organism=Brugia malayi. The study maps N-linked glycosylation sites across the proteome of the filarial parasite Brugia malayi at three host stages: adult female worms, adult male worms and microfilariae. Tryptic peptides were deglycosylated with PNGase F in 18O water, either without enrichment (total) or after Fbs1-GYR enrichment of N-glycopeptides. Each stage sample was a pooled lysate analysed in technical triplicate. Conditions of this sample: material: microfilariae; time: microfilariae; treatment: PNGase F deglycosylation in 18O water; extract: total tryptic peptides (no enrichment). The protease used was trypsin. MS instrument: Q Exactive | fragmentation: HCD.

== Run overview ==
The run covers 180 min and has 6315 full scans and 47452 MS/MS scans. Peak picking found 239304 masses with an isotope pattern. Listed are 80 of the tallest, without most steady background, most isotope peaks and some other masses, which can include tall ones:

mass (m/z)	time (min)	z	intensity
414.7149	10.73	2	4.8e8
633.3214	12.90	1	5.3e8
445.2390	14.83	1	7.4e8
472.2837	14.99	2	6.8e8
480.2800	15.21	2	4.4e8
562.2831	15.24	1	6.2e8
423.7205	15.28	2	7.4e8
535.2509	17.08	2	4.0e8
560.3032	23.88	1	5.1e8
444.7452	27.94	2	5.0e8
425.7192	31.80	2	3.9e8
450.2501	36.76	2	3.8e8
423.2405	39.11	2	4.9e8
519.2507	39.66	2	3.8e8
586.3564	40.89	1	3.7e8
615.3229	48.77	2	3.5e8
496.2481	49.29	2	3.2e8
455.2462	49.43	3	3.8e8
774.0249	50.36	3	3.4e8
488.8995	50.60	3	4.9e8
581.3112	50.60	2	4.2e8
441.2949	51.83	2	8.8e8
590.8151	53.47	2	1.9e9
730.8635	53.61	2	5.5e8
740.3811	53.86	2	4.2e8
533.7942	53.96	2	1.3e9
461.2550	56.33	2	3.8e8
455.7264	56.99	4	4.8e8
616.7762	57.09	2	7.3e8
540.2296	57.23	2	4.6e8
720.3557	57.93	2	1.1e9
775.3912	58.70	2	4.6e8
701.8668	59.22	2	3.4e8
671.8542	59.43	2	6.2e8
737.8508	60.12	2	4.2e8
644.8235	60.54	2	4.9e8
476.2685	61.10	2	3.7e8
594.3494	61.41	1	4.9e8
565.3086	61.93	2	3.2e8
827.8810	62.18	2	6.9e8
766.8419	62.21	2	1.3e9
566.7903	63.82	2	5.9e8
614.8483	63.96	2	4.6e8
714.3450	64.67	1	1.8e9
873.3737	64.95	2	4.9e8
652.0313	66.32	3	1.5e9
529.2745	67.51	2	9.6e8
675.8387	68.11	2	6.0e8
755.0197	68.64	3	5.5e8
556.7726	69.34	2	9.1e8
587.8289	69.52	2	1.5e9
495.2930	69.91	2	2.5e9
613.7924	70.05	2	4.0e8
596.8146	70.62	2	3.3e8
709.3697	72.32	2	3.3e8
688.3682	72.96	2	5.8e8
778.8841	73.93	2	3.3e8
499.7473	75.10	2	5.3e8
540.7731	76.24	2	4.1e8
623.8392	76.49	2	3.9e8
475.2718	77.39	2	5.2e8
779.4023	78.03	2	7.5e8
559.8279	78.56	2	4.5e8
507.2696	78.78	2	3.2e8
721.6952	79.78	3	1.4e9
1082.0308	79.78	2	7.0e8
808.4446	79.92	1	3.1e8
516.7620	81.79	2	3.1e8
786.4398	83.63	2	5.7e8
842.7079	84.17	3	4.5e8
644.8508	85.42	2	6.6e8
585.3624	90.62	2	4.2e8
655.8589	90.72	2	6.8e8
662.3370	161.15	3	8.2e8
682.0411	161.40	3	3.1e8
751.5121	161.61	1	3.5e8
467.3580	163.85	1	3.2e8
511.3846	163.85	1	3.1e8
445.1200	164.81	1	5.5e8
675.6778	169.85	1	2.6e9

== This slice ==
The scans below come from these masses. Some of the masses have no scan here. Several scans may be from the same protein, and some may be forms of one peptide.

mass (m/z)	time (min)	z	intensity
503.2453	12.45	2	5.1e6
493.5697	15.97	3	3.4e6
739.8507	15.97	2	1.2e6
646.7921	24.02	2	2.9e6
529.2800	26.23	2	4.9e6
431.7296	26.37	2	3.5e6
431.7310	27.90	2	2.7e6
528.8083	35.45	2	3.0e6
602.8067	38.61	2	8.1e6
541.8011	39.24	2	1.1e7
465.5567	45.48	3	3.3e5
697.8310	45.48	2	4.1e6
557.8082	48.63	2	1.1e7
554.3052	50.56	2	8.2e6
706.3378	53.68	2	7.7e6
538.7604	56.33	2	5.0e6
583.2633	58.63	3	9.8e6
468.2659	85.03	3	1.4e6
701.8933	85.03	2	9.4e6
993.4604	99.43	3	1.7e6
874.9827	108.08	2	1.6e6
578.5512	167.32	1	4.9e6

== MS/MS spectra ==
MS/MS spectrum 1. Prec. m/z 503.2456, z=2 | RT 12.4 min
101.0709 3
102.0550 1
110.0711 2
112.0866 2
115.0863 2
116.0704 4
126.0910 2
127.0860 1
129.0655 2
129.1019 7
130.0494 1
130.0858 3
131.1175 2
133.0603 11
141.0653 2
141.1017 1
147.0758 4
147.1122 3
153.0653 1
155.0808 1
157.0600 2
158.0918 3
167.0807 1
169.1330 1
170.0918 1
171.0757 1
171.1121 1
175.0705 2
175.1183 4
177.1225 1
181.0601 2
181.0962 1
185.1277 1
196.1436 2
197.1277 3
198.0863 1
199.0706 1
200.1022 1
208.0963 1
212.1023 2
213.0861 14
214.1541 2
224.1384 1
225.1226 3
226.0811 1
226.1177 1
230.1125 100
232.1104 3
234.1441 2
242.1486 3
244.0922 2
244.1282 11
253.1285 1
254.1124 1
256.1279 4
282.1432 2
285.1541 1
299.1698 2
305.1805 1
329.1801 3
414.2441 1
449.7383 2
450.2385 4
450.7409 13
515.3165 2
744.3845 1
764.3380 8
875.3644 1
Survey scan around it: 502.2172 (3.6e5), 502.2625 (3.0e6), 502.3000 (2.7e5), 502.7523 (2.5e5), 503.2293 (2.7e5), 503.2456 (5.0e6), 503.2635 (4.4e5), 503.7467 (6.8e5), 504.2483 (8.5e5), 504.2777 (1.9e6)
First choice: IQSENEASK
Assignment confidence: fairly high
Identified fragments: 101.0709 imm(Q) | 102.0550 imm(E) | 129.1019 y1-H2O | 130.0858 y1-NH3 | 147.1122 y1 | 214.1541 a2 | 224.1384 b2-H2O | 225.1226 b2-NH3 | 234.1441 y2 | 242.1486 b2 | 305.1805 y3 | 329.1801 b3 | 764.3380 y7 | 875.3644 y8-NH3

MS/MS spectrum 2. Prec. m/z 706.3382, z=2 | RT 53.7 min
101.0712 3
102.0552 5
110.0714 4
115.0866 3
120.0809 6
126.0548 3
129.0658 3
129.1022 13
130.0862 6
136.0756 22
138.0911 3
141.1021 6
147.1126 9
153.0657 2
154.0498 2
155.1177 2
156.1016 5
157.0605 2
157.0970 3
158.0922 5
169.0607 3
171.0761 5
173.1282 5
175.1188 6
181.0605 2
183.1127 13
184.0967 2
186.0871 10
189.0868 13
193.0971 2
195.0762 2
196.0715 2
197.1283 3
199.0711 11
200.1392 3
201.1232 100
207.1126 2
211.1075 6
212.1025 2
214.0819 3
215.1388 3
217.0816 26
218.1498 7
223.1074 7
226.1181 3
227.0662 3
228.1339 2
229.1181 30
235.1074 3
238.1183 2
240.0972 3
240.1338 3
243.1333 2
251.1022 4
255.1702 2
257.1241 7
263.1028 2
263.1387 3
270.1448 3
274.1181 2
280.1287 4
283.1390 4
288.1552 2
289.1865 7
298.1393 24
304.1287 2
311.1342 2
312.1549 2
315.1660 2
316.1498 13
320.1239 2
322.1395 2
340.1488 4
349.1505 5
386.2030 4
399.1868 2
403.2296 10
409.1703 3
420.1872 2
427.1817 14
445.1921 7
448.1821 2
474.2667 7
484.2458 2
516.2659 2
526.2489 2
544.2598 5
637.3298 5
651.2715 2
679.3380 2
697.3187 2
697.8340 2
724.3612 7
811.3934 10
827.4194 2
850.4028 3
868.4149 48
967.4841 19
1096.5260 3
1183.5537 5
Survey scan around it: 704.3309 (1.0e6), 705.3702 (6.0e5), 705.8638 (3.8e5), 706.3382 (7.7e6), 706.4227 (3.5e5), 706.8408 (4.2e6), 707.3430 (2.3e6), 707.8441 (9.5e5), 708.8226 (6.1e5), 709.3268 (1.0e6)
First choice: DLSEVGSSYANAAK
Assignment confidence: high
Identified fragments: 102.0552 imm(E) | 129.1022 y1-H2O | 130.0862 y1-NH3 | 136.0756 imm(Y) | 147.1126 y1 | 157.0970 internal VG | 158.0922 internal AN-CO | 186.0871 internal AN | 189.0868 internal SE-CO | 199.0711 internal SE-H2O | 200.1392 y2-H2O | 201.1232 a2 | 207.1126 internal YA-CO | 211.1075 b2-H2O | 217.0816 internal SE | 218.1498 y2 | 223.1074 internal SY-CO | 229.1181 b2 | 235.1074 internal YA | 251.1022 internal SY | 257.1241 internal ANA | 288.1552 a3 | 289.1865 y3 | 298.1393 b3-H2O | 304.1287 internal SYA-H2O | 316.1498 b3 | 322.1395 internal SYA | 349.1505 internal YAN | 386.2030 y4-NH3 | 403.2296 y4 | 409.1703 internal SSYA | 420.1872 internal YANA | 427.1817 b4-H2O | 445.1921 b4 | 474.2667 y5 | 484.2458 y10^2 | 516.2659 a5 | 526.2489 b5-H2O | 544.2598 b5 | 637.3298 y6 | 724.3612 y7 | 811.3934 y8 | 850.4028 y9-H2O | 868.4149 y9 | 967.4841 y10 | 1096.5260 y11 | 1183.5537 y12

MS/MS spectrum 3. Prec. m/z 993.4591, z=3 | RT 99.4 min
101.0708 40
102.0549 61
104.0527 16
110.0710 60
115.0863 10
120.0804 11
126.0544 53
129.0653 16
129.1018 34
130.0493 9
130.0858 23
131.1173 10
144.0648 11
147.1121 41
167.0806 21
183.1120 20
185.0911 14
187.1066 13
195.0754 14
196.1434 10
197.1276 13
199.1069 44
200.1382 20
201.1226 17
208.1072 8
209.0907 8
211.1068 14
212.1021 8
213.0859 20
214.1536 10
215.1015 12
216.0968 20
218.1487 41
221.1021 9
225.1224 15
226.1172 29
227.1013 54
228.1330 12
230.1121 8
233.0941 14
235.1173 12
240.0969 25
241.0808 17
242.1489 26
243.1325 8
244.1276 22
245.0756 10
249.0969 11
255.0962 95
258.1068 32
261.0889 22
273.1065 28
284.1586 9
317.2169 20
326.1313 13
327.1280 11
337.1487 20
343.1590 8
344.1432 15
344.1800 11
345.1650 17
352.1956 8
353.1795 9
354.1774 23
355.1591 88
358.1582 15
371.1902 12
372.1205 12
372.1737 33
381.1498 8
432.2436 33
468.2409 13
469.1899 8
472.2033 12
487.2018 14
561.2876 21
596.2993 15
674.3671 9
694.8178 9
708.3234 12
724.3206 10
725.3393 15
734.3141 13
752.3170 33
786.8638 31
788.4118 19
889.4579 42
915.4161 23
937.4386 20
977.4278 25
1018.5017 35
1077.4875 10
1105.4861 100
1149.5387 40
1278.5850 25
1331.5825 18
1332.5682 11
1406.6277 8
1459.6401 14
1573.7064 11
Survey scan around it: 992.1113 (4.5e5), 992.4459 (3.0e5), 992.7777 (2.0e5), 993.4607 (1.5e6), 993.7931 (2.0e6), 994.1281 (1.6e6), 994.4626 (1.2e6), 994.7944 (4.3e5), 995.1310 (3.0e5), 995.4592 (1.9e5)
First choice: [+42.0106]-TEVDQHPQQPEQLQEMETNLEDVAK
Assignment confidence: high
Identified fragments: 101.0708 imm(Q) | 102.0549 imm(E) | 104.0527 imm(M) | 110.0710 imm(H) | 129.1018 y1-H2O | 130.0858 y1-NH3 | 144.0648 b1 | 147.1121 y1 | 187.1066 internal VD-CO | 199.1069 internal PE-CO | 200.1382 y2-H2O | 201.1226 y2-NH3 | 209.0907 internal PE-H2O | 214.1536 internal QL-CO | 215.1015 internal VD | 216.0968 internal TN | 218.1487 y2 | 225.1224 internal LE-H2O | 226.1172 internal PQ | 227.1013 internal PE | 228.1330 internal NL | 230.1121 internal EQ-CO | 233.0941 internal EM-CO | 235.1173 internal HP | 240.0969 internal EQ-H2O | 242.1489 internal QL | 243.1325 internal LE | 245.0756 internal ED | 255.0962 b2-H2O | 258.1068 internal EQ | 261.0889 internal EM | 273.1065 b2 | 317.2169 y3 | 326.1313 internal EVD-H2O | 337.1487 internal QPE-H2O | 343.1590 internal VDQ | 344.1432 internal EVD | 344.1800 a3 | 353.1795 internal EQL-H2O | 354.1774 internal PQQ | 355.1591 internal QPE | 358.1582 internal LED | 371.1902 internal EQL | 372.1737 b3 | 381.1498 internal DQH | 432.2436 y4 | 468.2409 internal PEQL | 469.1899 b4-H2O | 472.2033 internal EVDQ | 487.2018 b4 | 561.2876 y5 | 596.2993 internal PEQLQ | 674.3671 y6 | 694.8178 y12-H2O^2 | 708.3234 internal PQQPEQ | 724.3206 a6 | 725.3393 internal PEQLQE | 734.3141 b6-H2O | 752.3170 b6 | 786.8638 b13^2 | 788.4118 y7 | 889.4579 y8 | 915.4161 b15^2 | 937.4386 y16^2 | 977.4278 b8 | 1018.5017 y9 | 1077.4875 a9 | 1105.4861 b9 | 1149.5387 y10 | 1278.5850 y11 | 1331.5825 b11 | 1406.6277 y12 | 1459.6401 b12

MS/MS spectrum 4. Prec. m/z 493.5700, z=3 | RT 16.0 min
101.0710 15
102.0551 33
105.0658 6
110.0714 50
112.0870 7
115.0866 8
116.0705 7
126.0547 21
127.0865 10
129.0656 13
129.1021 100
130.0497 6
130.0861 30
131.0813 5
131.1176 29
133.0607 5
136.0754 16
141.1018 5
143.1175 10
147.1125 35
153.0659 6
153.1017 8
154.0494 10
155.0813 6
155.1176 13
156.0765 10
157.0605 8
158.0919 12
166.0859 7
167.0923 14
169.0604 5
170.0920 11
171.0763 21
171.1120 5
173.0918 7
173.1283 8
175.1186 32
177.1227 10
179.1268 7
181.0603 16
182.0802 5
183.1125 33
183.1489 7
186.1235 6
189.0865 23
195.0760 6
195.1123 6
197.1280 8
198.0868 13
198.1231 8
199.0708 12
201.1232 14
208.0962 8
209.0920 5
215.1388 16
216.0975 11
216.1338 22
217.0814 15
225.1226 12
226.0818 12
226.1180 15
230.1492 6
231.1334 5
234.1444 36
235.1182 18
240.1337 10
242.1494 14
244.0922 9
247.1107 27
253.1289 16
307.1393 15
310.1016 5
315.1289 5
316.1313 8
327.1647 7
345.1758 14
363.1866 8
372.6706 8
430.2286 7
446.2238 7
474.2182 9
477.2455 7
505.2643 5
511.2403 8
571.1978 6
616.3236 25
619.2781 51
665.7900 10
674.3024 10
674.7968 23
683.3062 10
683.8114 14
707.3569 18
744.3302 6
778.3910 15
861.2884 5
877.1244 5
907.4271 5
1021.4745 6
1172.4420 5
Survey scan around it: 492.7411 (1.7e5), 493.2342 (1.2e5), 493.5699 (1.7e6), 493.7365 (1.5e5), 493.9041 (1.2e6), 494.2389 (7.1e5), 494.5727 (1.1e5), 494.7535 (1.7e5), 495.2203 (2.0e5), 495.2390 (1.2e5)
Relative to scan 1, this peptide measures about 473.21 Da heavier. The peaks in common include that scan's b2, y1 and y2. Moved by the same mass: scan 1's y3 to 778.3910 (y7 here).
First choice: IQSENEASKEESK
Assignment confidence: high
Identified fragments: 101.0710 imm(Q) | 102.0551 imm(E) | 129.1021 y1-H2O | 130.0861 y1-NH3 | 147.1125 y1 | 173.0918 y3-H2O^2 | 216.1338 y2-H2O | 225.1226 b2-NH3 | 234.1444 y2 | 242.1494 b2 | 315.1289 internal NEA | 345.1758 y3-H2O | 363.1866 y3 | 474.2182 y4-H2O | 511.2403 y9^2 | 619.2781 y11^2 | 674.3024 y12-H2O^2 | 674.7968 y12-NH3^2 | 683.3062 y12^2 | 683.8114 y12^2 M+1 | 707.3569 y6 | 778.3910 y7 | 907.4271 y8 | 1021.4745 y9

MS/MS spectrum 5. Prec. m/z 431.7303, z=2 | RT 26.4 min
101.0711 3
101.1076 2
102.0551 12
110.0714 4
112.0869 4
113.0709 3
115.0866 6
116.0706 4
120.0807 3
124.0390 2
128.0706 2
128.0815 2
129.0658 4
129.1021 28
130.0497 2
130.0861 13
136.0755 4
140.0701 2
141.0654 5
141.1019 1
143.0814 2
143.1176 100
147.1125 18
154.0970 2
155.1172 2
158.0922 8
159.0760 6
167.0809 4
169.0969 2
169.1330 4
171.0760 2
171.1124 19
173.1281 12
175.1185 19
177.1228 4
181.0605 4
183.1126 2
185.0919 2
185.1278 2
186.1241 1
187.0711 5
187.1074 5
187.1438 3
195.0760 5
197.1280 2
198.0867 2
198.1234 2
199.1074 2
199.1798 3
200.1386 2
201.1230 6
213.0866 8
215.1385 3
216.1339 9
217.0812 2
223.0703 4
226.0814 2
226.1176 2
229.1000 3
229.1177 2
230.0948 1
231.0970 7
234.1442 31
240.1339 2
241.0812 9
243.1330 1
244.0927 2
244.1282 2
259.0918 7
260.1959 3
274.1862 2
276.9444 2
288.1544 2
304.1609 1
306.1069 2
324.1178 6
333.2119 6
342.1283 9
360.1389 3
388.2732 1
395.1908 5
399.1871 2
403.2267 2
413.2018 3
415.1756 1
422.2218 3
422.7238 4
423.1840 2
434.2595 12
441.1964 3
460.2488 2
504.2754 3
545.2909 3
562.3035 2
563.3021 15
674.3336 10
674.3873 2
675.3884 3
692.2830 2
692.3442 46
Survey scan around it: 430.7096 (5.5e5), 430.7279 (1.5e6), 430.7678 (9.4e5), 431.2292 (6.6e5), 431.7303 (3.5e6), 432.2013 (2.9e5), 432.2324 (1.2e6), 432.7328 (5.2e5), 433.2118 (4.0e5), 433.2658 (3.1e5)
First choice: GLEETVSK
Assignment confidence: high
Identified fragments: 101.1076 imm(K) | 102.0551 imm(E) | 129.1021 y1-H2O | 130.0861 y1-NH3 | 143.1176 a2 | 147.1125 y1 | 169.0969 internal VS-H2O | 171.1124 b2 | 173.1281 internal TV-CO | 183.1126 internal TV-H2O | 187.1074 internal VS | 201.1230 internal TV | 213.0866 internal ET-H2O | 215.1385 internal LE-CO | 216.1339 y2-H2O | 231.0970 internal ET | 234.1442 y2 | 241.0812 internal EE-H2O | 243.1330 internal LE | 259.0918 internal EE | 288.1544 internal TVS | 333.2119 y3 | 342.1283 internal EET-H2O | 360.1389 internal EET | 422.7238 precursor-H2O^2 | 434.2595 y4 | 545.2909 y5-H2O | 563.3021 y5 | 674.3336 y6-H2O | 692.3442 y6

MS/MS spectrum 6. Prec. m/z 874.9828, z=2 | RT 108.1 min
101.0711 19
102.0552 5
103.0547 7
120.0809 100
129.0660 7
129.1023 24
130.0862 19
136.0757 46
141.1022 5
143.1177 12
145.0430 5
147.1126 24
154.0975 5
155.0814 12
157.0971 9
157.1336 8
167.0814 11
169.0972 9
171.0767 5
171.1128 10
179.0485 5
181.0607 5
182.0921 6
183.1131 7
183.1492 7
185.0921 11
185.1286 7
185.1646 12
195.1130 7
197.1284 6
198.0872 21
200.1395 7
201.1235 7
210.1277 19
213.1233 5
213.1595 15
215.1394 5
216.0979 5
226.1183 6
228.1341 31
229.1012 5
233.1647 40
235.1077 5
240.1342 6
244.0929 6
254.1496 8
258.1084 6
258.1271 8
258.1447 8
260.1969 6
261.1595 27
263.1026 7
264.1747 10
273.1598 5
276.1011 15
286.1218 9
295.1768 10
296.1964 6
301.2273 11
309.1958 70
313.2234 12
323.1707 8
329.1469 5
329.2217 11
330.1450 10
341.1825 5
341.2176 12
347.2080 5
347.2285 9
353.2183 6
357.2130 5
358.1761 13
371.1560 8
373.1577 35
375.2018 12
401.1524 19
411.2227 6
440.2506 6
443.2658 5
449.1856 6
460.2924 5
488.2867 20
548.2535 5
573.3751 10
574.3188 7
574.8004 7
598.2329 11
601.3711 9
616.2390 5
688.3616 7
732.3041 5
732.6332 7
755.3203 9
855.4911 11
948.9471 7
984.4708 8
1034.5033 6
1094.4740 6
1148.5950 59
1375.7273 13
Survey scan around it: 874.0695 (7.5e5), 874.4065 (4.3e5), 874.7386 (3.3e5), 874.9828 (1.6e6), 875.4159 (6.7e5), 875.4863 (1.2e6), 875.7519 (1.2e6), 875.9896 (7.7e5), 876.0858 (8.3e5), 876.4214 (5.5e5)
First choice: IFIGGLPSYLNAEQVK
Assignment confidence: fairly high
Identified fragments: 101.0711 imm(Q) | 102.0552 imm(E) | 120.0809 imm(F) | 129.1023 y1-H2O | 130.0862 y1-NH3 | 136.0757 imm(Y) | 147.1126 y1 | 228.1341 internal IGG | 233.1647 a2 | 261.1595 b2 | 329.1469 internal AEQ | 341.2176 internal IGGL | 357.2130 y3-NH3 | 375.2018 internal FIGG | 460.2924 a5 | 488.2867 b5 | 573.3751 a6 | 574.3188 y5 | 574.8004 y10^2 | 601.3711 b6 | 688.3616 y6 | 1148.5950 y10 | 1375.7273 b13

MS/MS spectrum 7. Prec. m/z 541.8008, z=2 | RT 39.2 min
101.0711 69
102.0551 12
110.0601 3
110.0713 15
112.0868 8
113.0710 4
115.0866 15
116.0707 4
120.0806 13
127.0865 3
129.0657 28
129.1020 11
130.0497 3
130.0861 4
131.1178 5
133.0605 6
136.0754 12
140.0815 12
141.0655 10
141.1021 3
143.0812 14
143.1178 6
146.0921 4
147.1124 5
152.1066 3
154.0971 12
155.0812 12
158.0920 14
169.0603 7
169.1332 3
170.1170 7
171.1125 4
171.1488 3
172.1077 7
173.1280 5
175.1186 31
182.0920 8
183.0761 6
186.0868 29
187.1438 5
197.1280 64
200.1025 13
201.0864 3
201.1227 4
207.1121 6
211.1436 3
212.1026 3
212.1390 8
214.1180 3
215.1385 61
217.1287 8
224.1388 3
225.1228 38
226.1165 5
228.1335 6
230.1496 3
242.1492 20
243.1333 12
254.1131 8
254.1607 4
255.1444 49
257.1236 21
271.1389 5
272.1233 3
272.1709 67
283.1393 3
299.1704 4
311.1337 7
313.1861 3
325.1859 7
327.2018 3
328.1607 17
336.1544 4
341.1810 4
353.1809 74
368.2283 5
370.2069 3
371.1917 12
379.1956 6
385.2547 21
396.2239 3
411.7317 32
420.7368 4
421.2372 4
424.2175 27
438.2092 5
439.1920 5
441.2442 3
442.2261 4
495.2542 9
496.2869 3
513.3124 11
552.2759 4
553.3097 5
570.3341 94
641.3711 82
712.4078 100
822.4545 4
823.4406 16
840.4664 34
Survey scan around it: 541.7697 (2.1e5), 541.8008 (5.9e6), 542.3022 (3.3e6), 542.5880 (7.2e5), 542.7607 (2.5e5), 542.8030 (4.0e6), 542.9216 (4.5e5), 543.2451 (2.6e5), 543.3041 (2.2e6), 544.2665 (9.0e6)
First choice: ELQAAGQIPR
Assignment confidence: high
Identified fragments: 101.0711 imm(Q) | 102.0551 a1 | 112.0868 imm(R-NH3) | 115.0866 internal AA-CO | 129.0657 internal AG | 143.0812 internal AA | 158.0920 y1-NH3 | 172.1077 internal QA-CO | 175.1186 y1 | 186.0868 internal GQ | 200.1025 internal QA | 211.1436 internal IP | 215.1385 a2 | 225.1228 b2-H2O | 242.1492 internal LQ | 243.1333 b2 | 254.1607 y2-H2O | 255.1444 y2-NH3 | 257.1236 internal AGQ | 271.1389 internal QAA | 272.1709 y2 | 299.1704 internal GQI | 313.1861 internal LQA | 328.1607 internal QAAG | 353.1809 b3-H2O | 368.2283 y3-NH3 | 370.2069 internal AGQI | 371.1917 b3 | 385.2547 y3 | 396.2239 internal GQIP | 420.7368 y8^2 | 421.2372 y8^2 M+1 | 424.2175 b4-H2O | 442.2261 b4 | 495.2542 b5-H2O | 496.2869 y4-NH3 | 513.3124 y4 | 552.2759 b6-H2O | 553.3097 y5-NH3 | 570.3341 y5 | 641.3711 y6 | 712.4078 y7 | 823.4406 y8-NH3 | 840.4664 y8

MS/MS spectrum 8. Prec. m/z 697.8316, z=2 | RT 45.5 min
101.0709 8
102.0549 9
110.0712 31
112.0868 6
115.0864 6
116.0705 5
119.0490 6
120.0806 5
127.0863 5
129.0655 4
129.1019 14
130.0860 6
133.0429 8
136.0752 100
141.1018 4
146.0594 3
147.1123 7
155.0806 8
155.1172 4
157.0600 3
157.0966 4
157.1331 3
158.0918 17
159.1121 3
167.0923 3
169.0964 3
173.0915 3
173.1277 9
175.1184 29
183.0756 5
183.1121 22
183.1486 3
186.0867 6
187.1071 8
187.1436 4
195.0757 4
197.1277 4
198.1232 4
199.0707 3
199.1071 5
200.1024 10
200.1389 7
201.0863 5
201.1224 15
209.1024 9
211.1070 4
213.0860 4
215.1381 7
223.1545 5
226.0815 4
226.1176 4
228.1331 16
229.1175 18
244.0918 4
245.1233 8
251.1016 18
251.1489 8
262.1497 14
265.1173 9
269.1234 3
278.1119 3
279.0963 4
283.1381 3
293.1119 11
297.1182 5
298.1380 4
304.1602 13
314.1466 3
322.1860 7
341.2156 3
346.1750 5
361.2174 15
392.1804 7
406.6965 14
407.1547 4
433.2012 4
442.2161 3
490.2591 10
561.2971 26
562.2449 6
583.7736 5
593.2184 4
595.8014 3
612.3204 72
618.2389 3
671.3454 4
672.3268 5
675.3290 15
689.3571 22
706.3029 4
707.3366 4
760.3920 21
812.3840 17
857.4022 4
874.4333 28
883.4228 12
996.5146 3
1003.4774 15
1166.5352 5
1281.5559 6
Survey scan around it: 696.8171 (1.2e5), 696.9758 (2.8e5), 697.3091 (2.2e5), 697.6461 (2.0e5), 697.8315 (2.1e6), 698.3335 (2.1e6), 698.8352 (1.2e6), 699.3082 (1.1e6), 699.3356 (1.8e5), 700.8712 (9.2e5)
First choice: LDYENAQAEVSR
Assignment confidence: high
Identified fragments: 101.0709 imm(Q) | 102.0549 imm(E) | 112.0868 imm(R-NH3) | 136.0752 imm(Y) | 158.0918 y1-NH3 | 159.1121 internal VS-CO | 169.0964 internal VS-H2O | 173.0915 internal AE-CO | 175.1184 y1 | 183.0756 internal AE-H2O | 186.0867 internal NA | 187.1071 internal VS | 200.1024 internal AQ | 201.0863 internal AE | 201.1224 a2 | 211.1070 b2-H2O | 226.0815 internal EN-H2O | 229.1175 b2 | 244.0918 internal EN | 245.1233 y2-NH3 | 251.1016 internal DY-CO | 262.1497 y2 | 265.1173 internal YE-CO | 279.0963 internal DY | 293.1119 internal YE | 314.1466 internal NAQ | 361.2174 y3 | 392.1804 b3 | 407.1547 internal YEN | 490.2591 y4 | 561.2971 y5 | 583.7736 y10^2 | 618.2389 b5-NH3 | 671.3454 y6-H2O | 672.3268 y6-NH3 | 689.3571 y6 | 706.3029 b6 | 760.3920 y7 | 857.4022 y8-NH3 | 874.4333 y8 | 1003.4774 y9 | 1166.5352 y10 | 1281.5559 y11

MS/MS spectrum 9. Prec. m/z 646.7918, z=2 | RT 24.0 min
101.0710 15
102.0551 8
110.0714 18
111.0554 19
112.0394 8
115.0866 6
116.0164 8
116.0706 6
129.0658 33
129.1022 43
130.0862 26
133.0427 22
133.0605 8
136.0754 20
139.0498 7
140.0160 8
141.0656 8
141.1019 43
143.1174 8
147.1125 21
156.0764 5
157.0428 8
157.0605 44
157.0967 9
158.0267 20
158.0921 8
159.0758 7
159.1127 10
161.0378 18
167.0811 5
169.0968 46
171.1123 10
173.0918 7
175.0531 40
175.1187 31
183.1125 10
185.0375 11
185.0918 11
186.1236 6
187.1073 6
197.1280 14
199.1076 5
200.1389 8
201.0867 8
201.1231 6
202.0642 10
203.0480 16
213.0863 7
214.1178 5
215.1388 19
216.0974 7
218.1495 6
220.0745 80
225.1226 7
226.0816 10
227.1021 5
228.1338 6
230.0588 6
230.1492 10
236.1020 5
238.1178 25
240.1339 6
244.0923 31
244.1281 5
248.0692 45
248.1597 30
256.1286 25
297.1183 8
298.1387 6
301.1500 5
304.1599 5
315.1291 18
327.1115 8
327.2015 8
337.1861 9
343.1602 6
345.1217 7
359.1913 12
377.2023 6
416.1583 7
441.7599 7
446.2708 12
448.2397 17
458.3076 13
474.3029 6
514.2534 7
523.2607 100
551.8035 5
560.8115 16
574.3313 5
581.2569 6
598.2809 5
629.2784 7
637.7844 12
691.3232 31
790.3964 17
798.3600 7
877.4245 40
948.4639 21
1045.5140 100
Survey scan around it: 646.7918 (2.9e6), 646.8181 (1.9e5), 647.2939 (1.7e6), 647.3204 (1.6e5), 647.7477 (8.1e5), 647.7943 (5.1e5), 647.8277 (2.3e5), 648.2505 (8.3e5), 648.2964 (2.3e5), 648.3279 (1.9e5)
First choice: C[+57.0215]SPASVNEAETK
Assignment confidence: high
Identified fragments: 102.0551 imm(E) | 129.1022 y1-H2O | 130.0862 y1-NH3 | 133.0427 a1 | 147.1125 y1 | 220.0745 a2 | 230.0588 b2-H2O | 230.1492 y2-H2O | 238.1178 internal SPA-H2O | 248.0692 b2 | 248.1597 y2 | 256.1286 internal SPA | 297.1183 internal NEA-H2O | 301.1500 internal SVN | 315.1291 internal NEA | 327.1115 b3-H2O | 343.1602 internal VNE | 345.1217 b3 | 359.1913 y3-H2O | 377.2023 y3 | 416.1583 b4 | 448.2397 y4 | 514.2534 y10-H2O^2 | 523.2607 y10^2 | 598.2809 internal PASVNE | 637.7844 precursor-H2O^2 | 691.3232 y6 | 790.3964 y7 | 877.4245 y8 | 948.4639 y9 | 1045.5140 y10

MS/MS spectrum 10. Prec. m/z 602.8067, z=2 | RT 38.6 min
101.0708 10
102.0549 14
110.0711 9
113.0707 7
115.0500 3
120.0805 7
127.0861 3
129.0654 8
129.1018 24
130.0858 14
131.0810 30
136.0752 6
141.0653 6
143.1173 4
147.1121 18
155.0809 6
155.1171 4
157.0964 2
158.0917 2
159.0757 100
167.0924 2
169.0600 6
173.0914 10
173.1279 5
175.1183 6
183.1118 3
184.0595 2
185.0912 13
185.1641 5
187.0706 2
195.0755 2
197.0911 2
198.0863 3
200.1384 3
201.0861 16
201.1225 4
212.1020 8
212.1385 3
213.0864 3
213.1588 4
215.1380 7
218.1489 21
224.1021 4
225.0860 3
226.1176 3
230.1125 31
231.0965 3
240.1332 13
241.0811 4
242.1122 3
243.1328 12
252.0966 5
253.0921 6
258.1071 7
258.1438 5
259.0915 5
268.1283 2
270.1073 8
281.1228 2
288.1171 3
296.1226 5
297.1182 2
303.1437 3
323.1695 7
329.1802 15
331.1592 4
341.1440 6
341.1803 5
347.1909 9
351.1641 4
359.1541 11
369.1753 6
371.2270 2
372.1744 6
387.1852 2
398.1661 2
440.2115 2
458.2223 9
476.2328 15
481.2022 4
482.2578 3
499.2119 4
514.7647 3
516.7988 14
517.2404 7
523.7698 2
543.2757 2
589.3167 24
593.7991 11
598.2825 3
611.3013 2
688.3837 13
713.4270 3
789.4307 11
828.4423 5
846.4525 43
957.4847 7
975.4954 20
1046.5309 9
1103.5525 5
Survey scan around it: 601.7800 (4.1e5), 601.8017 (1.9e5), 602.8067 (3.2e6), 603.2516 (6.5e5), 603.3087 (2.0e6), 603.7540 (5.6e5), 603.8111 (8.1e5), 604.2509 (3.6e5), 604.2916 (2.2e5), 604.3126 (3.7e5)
First choice: TGAEGTVLEEAK
Assignment confidence: high
Identified fragments: 101.0708 internal GA-CO | 102.0549 imm(E) | 129.0654 internal GA | 129.1018 y1-H2O | 130.0858 y1-NH3 | 131.0810 a2 | 141.0653 b2-H2O | 147.1121 y1 | 159.0757 b2 | 169.0600 internal EG-H2O | 173.0914 internal AE-CO | 185.1641 internal VL-CO | 187.0706 internal EG | 200.1384 y2-H2O | 201.0861 internal AE | 201.1225 y2-NH3 | 212.1020 b3-H2O | 213.1588 internal VL | 215.1380 internal LE-CO | 218.1489 y2 | 230.1125 b3 | 231.0965 internal EE-CO | 240.1332 internal GTV-H2O | 241.0811 internal EE-H2O | 243.1328 internal LE | 258.1071 internal GAE | 258.1438 internal GTV | 259.0915 internal EE | 270.1073 internal EGT-H2O | 288.1171 internal EGT | 329.1802 y3-H2O | 331.1592 a4 | 341.1440 b4-H2O | 347.1909 y3 | 359.1541 b4 | 371.2270 internal GTVL | 372.1744 internal LEE | 387.1852 internal EGTV | 398.1661 b5-H2O | 458.2223 y4-H2O | 476.2328 y4 | 499.2119 b6-H2O | 514.7647 y10-H2O^2 | 523.7698 y10^2 | 543.2757 y11-H2O^2 | 589.3167 y5 | 593.7991 precursor-H2O^2 | 598.2825 b7-H2O | 688.3837 y6 | 789.4307 y7 | 828.4423 y8-H2O | 846.4525 y8 | 957.4847 y9-H2O | 975.4954 y9 | 1046.5309 y10 | 1103.5525 y11

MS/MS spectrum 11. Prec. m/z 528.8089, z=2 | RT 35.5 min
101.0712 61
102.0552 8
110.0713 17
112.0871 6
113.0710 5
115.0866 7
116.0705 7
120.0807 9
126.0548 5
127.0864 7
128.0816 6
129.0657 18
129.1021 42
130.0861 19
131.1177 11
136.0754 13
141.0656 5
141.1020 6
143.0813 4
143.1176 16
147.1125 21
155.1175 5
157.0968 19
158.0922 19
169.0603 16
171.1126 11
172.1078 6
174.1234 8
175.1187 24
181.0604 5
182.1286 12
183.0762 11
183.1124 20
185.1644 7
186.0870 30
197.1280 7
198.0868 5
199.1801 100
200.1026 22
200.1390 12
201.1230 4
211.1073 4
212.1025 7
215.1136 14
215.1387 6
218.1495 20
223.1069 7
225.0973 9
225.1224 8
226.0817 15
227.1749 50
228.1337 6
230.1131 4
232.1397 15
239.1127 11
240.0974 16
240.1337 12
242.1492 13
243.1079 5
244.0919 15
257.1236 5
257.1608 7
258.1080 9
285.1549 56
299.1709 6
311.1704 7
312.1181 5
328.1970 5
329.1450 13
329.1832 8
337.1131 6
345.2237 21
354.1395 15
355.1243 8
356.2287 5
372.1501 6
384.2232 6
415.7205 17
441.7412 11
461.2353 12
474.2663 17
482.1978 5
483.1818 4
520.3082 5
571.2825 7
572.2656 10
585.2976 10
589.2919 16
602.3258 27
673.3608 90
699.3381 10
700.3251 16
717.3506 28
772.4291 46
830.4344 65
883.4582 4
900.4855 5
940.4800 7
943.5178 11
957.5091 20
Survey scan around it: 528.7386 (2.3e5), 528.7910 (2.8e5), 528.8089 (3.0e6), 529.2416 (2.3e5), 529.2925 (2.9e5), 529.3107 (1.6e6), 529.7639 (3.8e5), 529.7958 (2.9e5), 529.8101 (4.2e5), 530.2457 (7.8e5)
First choice: LLLQQNEAK
Assignment confidence: fairly high
Identified fragments: 101.0712 imm(Q) | 102.0552 imm(E) | 129.1021 y1-H2O | 130.0861 y1-NH3 | 147.1125 y1 | 199.1801 a2 | 200.1390 y2-H2O | 201.1230 y2-NH3 | 218.1495 y2 | 227.1749 b2 | 329.1832 y3-H2O | 354.1395 internal QNE-H2O | 372.1501 internal QNE | 415.7205 y7^2 | 461.2353 y4 | 571.2825 y5-H2O | 572.2656 y5-NH3 | 589.2919 y5 | 699.3381 y6-H2O | 700.3251 y6-NH3 | 717.3506 y6 | 830.4344 y7 | 943.5178 y8
Looks chimeric with: VGQVAQELGR (2+, m/z 528.79): 157.0968 b2 | 175.1187 y1 | 232.1397 y2 | 285.1549 b3 | 345.2237 y3 | 384.2232 b4 | 474.2663 y4 | 602.3258 y5 | 673.3608 y6 | 772.4291 y7 | 900.4855 y8 | 957.5091 y9

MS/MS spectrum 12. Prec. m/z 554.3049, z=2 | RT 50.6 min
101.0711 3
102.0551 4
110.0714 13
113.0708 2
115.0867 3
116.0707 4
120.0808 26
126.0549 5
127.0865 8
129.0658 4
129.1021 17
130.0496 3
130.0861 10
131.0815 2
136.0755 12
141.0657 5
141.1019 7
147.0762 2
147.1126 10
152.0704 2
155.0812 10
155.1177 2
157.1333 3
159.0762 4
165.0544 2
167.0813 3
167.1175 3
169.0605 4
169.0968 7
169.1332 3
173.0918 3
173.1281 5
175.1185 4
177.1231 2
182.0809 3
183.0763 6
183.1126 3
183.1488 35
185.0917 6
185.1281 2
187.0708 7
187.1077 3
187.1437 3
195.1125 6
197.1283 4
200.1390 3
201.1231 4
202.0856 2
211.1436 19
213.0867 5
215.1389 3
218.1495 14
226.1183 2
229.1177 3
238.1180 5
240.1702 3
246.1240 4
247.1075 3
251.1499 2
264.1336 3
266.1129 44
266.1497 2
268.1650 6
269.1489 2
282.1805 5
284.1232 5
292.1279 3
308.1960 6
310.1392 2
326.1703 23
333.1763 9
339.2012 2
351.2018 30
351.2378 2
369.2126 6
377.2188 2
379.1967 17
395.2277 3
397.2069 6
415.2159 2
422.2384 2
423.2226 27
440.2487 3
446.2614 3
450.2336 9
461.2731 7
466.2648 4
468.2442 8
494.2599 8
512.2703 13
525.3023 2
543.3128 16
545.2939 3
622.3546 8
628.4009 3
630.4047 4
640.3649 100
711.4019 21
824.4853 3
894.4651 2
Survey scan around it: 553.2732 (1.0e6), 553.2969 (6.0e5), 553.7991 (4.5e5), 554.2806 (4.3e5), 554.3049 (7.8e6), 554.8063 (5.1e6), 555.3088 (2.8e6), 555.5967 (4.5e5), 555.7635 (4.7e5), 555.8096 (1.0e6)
First choice: EGPLAPPLDAK
Assignment confidence: high
Identified fragments: 102.0551 a1 | 127.0865 internal GP-CO | 129.1021 y1-H2O | 130.0861 y1-NH3 | 141.1019 internal AP-CO | 147.1126 y1 | 155.0812 internal GP | 157.1333 internal LA-CO | 159.0762 a2 | 167.1175 internal PP-CO | 169.0605 b2-H2O | 169.0968 internal AP | 183.1488 internal PL-CO | 185.1281 internal LA | 187.0708 b2 | 195.1125 internal PP | 200.1390 y2-H2O | 201.1231 y2-NH3 | 211.1436 internal PL | 218.1495 y2 | 229.1177 internal LD | 266.1129 b3-H2O | 266.1497 internal APP | 268.1650 internal GPL | 282.1805 internal PLA | 284.1232 b3 | 308.1960 internal PPL | 326.1703 internal PLD | 333.1763 y3 | 339.2012 internal GPLA | 369.2126 a4 | 379.1967 b4-H2O | 397.2069 b4 | 423.2226 internal PPLD | 440.2487 a5 | 446.2614 y4 | 450.2336 b5-H2O | 461.2731 y9^2 | 468.2442 b5 | 494.2599 internal PPLDA | 525.3023 y5-H2O | 543.3128 y5 | 545.2939 precursor-H2O^2 | 622.3546 y6-H2O | 640.3649 y6 | 711.4019 y7 | 824.4853 y8

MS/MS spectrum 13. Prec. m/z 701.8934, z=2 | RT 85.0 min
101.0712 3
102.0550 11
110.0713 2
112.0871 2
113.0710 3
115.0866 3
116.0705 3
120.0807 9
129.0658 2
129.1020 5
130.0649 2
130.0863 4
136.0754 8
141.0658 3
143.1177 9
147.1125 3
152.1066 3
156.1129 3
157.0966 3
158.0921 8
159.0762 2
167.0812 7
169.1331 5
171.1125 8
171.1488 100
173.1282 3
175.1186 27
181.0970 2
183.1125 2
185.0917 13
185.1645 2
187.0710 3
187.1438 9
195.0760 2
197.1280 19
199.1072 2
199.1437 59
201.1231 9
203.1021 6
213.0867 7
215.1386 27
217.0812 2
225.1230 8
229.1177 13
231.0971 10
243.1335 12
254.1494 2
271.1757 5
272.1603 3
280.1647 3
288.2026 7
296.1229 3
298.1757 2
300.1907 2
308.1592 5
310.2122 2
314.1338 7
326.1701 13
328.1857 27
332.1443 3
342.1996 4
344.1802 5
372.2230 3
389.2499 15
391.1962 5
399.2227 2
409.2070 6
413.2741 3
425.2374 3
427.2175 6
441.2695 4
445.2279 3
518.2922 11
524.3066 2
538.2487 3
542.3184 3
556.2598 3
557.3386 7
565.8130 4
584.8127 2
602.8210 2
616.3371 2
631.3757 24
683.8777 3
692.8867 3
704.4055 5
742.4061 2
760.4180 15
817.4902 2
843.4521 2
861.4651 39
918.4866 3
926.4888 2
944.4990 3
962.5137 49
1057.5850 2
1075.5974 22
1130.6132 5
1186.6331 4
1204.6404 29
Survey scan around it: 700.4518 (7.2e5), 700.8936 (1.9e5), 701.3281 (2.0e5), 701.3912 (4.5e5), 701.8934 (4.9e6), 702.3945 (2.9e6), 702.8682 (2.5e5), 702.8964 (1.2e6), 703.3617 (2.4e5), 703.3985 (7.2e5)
First choice: VVELTTELETLR
Assignment confidence: high
Identified fragments: 102.0550 imm(E) | 112.0871 imm(R-NH3) | 158.0921 y1-NH3 | 171.1488 a2 | 175.1186 y1 | 185.0917 internal TT-H2O | 187.1438 internal LT-CO | 197.1280 internal LT-H2O | 199.1437 b2 | 201.1231 internal VE-CO | 203.1021 internal TT | 213.0867 internal TE-H2O | 215.1386 internal LT | 225.1230 internal EL-H2O | 229.1177 internal VE | 231.0971 internal TE | 243.1335 internal EL | 271.1757 y2-NH3 | 288.2026 y2 | 300.1907 a3 | 314.1338 internal TTE-H2O | 326.1701 internal ELT-H2O | 328.1857 b3 | 332.1443 internal TTE | 342.1996 internal VEL | 344.1802 internal ELT | 372.2230 y3-NH3 | 389.2499 y3 | 413.2741 a4 | 441.2695 b4 | 445.2279 internal ELTT | 518.2922 y4 | 524.3066 b5-H2O | 542.3184 b5 | 602.8210 y10^2 | 631.3757 y5 | 692.8867 precursor-H2O^2 | 742.4061 y6-H2O | 760.4180 y6 | 843.4521 y7-H2O | 861.4651 y7 | 944.4990 y8-H2O | 962.5137 y8 | 1057.5850 y9-H2O | 1075.5974 y9 | 1186.6331 y10-H2O | 1204.6404 y10

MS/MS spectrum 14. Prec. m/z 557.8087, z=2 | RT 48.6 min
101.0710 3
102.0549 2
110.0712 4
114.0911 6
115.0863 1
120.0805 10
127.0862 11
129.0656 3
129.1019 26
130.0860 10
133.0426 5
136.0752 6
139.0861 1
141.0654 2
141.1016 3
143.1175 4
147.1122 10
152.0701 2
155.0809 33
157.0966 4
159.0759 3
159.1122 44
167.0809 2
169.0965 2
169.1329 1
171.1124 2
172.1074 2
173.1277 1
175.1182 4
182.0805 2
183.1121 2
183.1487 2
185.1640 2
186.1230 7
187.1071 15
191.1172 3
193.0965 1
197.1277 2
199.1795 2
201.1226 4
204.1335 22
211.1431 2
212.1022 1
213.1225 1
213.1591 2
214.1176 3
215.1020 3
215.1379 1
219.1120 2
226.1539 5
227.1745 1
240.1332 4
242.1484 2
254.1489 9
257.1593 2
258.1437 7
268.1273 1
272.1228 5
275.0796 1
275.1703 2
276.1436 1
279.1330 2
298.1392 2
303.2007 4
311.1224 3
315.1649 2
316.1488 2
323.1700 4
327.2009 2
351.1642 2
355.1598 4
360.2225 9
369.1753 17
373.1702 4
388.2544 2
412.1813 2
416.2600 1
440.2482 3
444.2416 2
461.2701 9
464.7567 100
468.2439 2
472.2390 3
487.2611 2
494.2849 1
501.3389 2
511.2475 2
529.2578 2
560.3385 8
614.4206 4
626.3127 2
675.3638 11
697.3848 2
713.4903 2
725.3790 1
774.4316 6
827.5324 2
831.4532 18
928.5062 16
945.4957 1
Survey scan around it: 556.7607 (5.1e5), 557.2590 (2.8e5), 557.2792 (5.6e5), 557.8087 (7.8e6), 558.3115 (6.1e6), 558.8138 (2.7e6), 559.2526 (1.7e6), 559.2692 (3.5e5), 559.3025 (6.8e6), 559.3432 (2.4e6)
First choice: SVPGVDVTGVGK
Assignment confidence: high
Identified fragments: 127.0862 internal PG-CO | 129.1019 y1-H2O | 130.0860 y1-NH3 | 141.0654 internal TG-H2O | 147.1122 y1 | 155.0809 internal PG | 157.0966 internal GV | 159.0759 internal TG | 159.1122 a2 | 169.0965 b2-H2O | 169.1329 internal VP-CO | 173.1277 internal VT-CO | 183.1121 internal VT-H2O | 186.1230 y2-H2O | 187.1071 b2 | 197.1277 internal VP | 201.1226 internal VT | 204.1335 y2 | 214.1176 internal GVG | 215.1020 internal VD | 240.1332 internal VTG-H2O | 254.1489 internal VPG | 258.1437 internal VTG | 272.1228 internal GVD | 298.1392 internal DVT-H2O | 303.2007 y3 | 315.1649 internal TGVG | 316.1488 internal DVT | 323.1700 b4-H2O | 360.2225 y4 | 369.1753 internal PGVD | 373.1702 internal DVTG | 440.2482 b5 | 444.2416 y5-NH3 | 461.2701 y5 | 464.7567 y10^2 | 468.2439 internal PGVDV | 560.3385 y6 | 675.3638 y7 | 774.4316 y8 | 831.4532 y9 | 928.5062 y10

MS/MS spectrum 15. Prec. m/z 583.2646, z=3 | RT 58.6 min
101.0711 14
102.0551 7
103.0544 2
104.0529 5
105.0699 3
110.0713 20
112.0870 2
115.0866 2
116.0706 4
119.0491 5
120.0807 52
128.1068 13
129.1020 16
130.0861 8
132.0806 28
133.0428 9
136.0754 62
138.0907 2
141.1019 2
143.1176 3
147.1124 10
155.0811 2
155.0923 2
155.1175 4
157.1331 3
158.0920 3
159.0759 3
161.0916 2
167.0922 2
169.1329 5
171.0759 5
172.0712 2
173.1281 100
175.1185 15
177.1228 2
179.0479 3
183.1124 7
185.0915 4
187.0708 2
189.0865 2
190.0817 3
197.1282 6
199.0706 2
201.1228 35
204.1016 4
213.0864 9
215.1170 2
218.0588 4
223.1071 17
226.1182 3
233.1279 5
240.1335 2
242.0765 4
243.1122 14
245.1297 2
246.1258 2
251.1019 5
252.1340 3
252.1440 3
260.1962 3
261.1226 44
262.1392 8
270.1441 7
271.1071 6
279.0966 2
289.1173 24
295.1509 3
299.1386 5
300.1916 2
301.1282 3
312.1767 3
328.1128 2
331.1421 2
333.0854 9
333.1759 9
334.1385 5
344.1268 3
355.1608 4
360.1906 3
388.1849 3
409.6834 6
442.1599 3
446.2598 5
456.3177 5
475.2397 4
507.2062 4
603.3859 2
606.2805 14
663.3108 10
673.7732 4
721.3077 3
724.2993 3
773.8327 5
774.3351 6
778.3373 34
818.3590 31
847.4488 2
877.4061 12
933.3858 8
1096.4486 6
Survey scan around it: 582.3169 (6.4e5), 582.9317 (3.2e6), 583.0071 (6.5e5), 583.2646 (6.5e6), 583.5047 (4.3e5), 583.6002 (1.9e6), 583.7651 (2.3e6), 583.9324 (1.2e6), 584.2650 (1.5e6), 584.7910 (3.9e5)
First choice: TVVTSYYDPDMYHR with an M+1 precursor
Assignment confidence: high
Identified fragments: 104.0529 imm(M) | 110.0713 imm(H) | 112.0870 imm(R-NH3) | 136.0754 imm(Y) | 158.0920 y1-NH3 | 173.1281 a2 | 175.1185 y1 | 183.1124 b2-H2O | 201.1228 b2 | 295.1509 y2-NH3 | 300.1916 b3 | 312.1767 y2 | 328.1128 internal DPD | 344.1268 internal PDM | 409.6834 y6^2 | 442.1599 internal YYD | 475.2397 y3 | 606.2805 y4 | 673.7732 y10^2 | 721.3077 y5 | 724.2993 y11^2 | 773.8327 y12^2 | 774.3351 y12^2 M+1 | 818.3590 y6 | 933.3858 y7 | 1096.4486 y8

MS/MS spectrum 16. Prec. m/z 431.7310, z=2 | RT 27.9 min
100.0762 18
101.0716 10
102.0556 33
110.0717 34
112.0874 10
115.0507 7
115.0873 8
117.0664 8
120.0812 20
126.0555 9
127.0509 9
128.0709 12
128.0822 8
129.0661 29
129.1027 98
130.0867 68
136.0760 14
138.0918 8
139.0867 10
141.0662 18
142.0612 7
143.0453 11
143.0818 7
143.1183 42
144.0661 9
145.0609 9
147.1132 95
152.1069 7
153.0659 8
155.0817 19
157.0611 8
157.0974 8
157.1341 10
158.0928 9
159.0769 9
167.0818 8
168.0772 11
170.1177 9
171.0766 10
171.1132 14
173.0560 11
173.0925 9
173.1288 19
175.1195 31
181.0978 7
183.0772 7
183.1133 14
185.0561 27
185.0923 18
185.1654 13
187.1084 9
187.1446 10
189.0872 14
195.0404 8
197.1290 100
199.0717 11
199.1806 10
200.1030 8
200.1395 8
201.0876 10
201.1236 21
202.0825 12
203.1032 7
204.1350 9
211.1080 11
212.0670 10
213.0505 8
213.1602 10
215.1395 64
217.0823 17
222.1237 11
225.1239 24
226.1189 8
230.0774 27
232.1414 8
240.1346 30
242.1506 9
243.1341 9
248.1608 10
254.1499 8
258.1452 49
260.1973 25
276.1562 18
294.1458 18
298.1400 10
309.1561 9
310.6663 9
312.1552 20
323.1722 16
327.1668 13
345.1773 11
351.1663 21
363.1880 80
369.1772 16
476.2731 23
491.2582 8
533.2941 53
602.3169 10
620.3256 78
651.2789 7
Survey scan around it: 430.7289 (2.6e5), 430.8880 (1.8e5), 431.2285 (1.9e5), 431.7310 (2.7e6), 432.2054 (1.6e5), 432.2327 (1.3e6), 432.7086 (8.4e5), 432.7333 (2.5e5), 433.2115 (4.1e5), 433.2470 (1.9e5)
First choice: ELSGLSEK
Assignment confidence: fairly high
Identified fragments: 102.0556 a1 | 129.1027 y1-H2O | 130.0867 y1-NH3 | 147.1132 y1 | 215.1395 a2 | 225.1239 b2-H2O | 243.1341 b2 | 258.1452 y2-H2O | 276.1562 y2 | 310.6663 y6^2 | 312.1552 b3-H2O | 345.1773 y3-H2O | 363.1880 y3 | 369.1772 b4-H2O | 476.2731 y4 | 533.2941 y5 | 602.3169 y6-H2O | 620.3256 y6

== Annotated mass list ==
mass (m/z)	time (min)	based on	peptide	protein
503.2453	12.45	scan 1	IQSENEASK	Bma-unc-116
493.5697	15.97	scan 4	IQSENEASKEESK	Bma-unc-116
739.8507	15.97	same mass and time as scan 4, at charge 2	IQSENEASKEESK	Bma-unc-116
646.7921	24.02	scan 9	C[+57.0215]SPASVNEAETK	Bma-unc-116
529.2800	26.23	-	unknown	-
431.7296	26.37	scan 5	GLEETVSK	Bma-unc-116
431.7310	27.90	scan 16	ELSGLSEK	Bma-unc-116
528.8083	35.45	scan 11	LLLQQNEAK	Bma-unc-116
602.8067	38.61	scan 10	TGAEGTVLEEAK	Bma-unc-116
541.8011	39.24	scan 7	ELQAAGQIPR	bma-uaf-1
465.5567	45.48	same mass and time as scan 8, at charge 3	LDYENAQAEVSR	Bma-unc-116
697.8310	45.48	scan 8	LDYENAQAEVSR	Bma-unc-116
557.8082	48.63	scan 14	SVPGVDVTGVGK	bma-uaf-1
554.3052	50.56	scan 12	EGPLAPPLDAK	bma-uaf-1
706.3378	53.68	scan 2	DLSEVGSSYANAAK	Bma-unc-116
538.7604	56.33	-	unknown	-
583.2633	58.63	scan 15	TVVTSYYDPDMYHR with an M+1 precursor	bma-uaf-1
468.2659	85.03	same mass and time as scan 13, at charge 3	VVELTTELETLR	Bma-unc-116
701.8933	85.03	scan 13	VVELTTELETLR	Bma-unc-116
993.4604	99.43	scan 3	[+42.0106]-TEVDQHPQQPEQLQEMETNLEDVAK	bma-uaf-1
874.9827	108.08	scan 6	IFIGGLPSYLNAEQVK	bma-uaf-1
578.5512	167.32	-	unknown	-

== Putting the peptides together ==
- Scans 1, 2, 4, 5, 8, 9, 10, 11, 13 and 16: 10 peptides of Kinesin-like protein (Bma-unc-116, A0A0H5S9P3). These scans cover residues 247-258, 309-320, 489-513, 554-565, 585-598, 661-669, 771-778 and 788-795 of its 971 residues.
- Scans 3, 6, 7, 12, 14 and 15: 6 peptides of Splicing factor U2AF subunit (bma-uaf-1, A0A0J9Y9I9). These scans cover residues 2-26, 36-46, 162-171, 298-313, 448-459 and 486-499 of its 502 residues.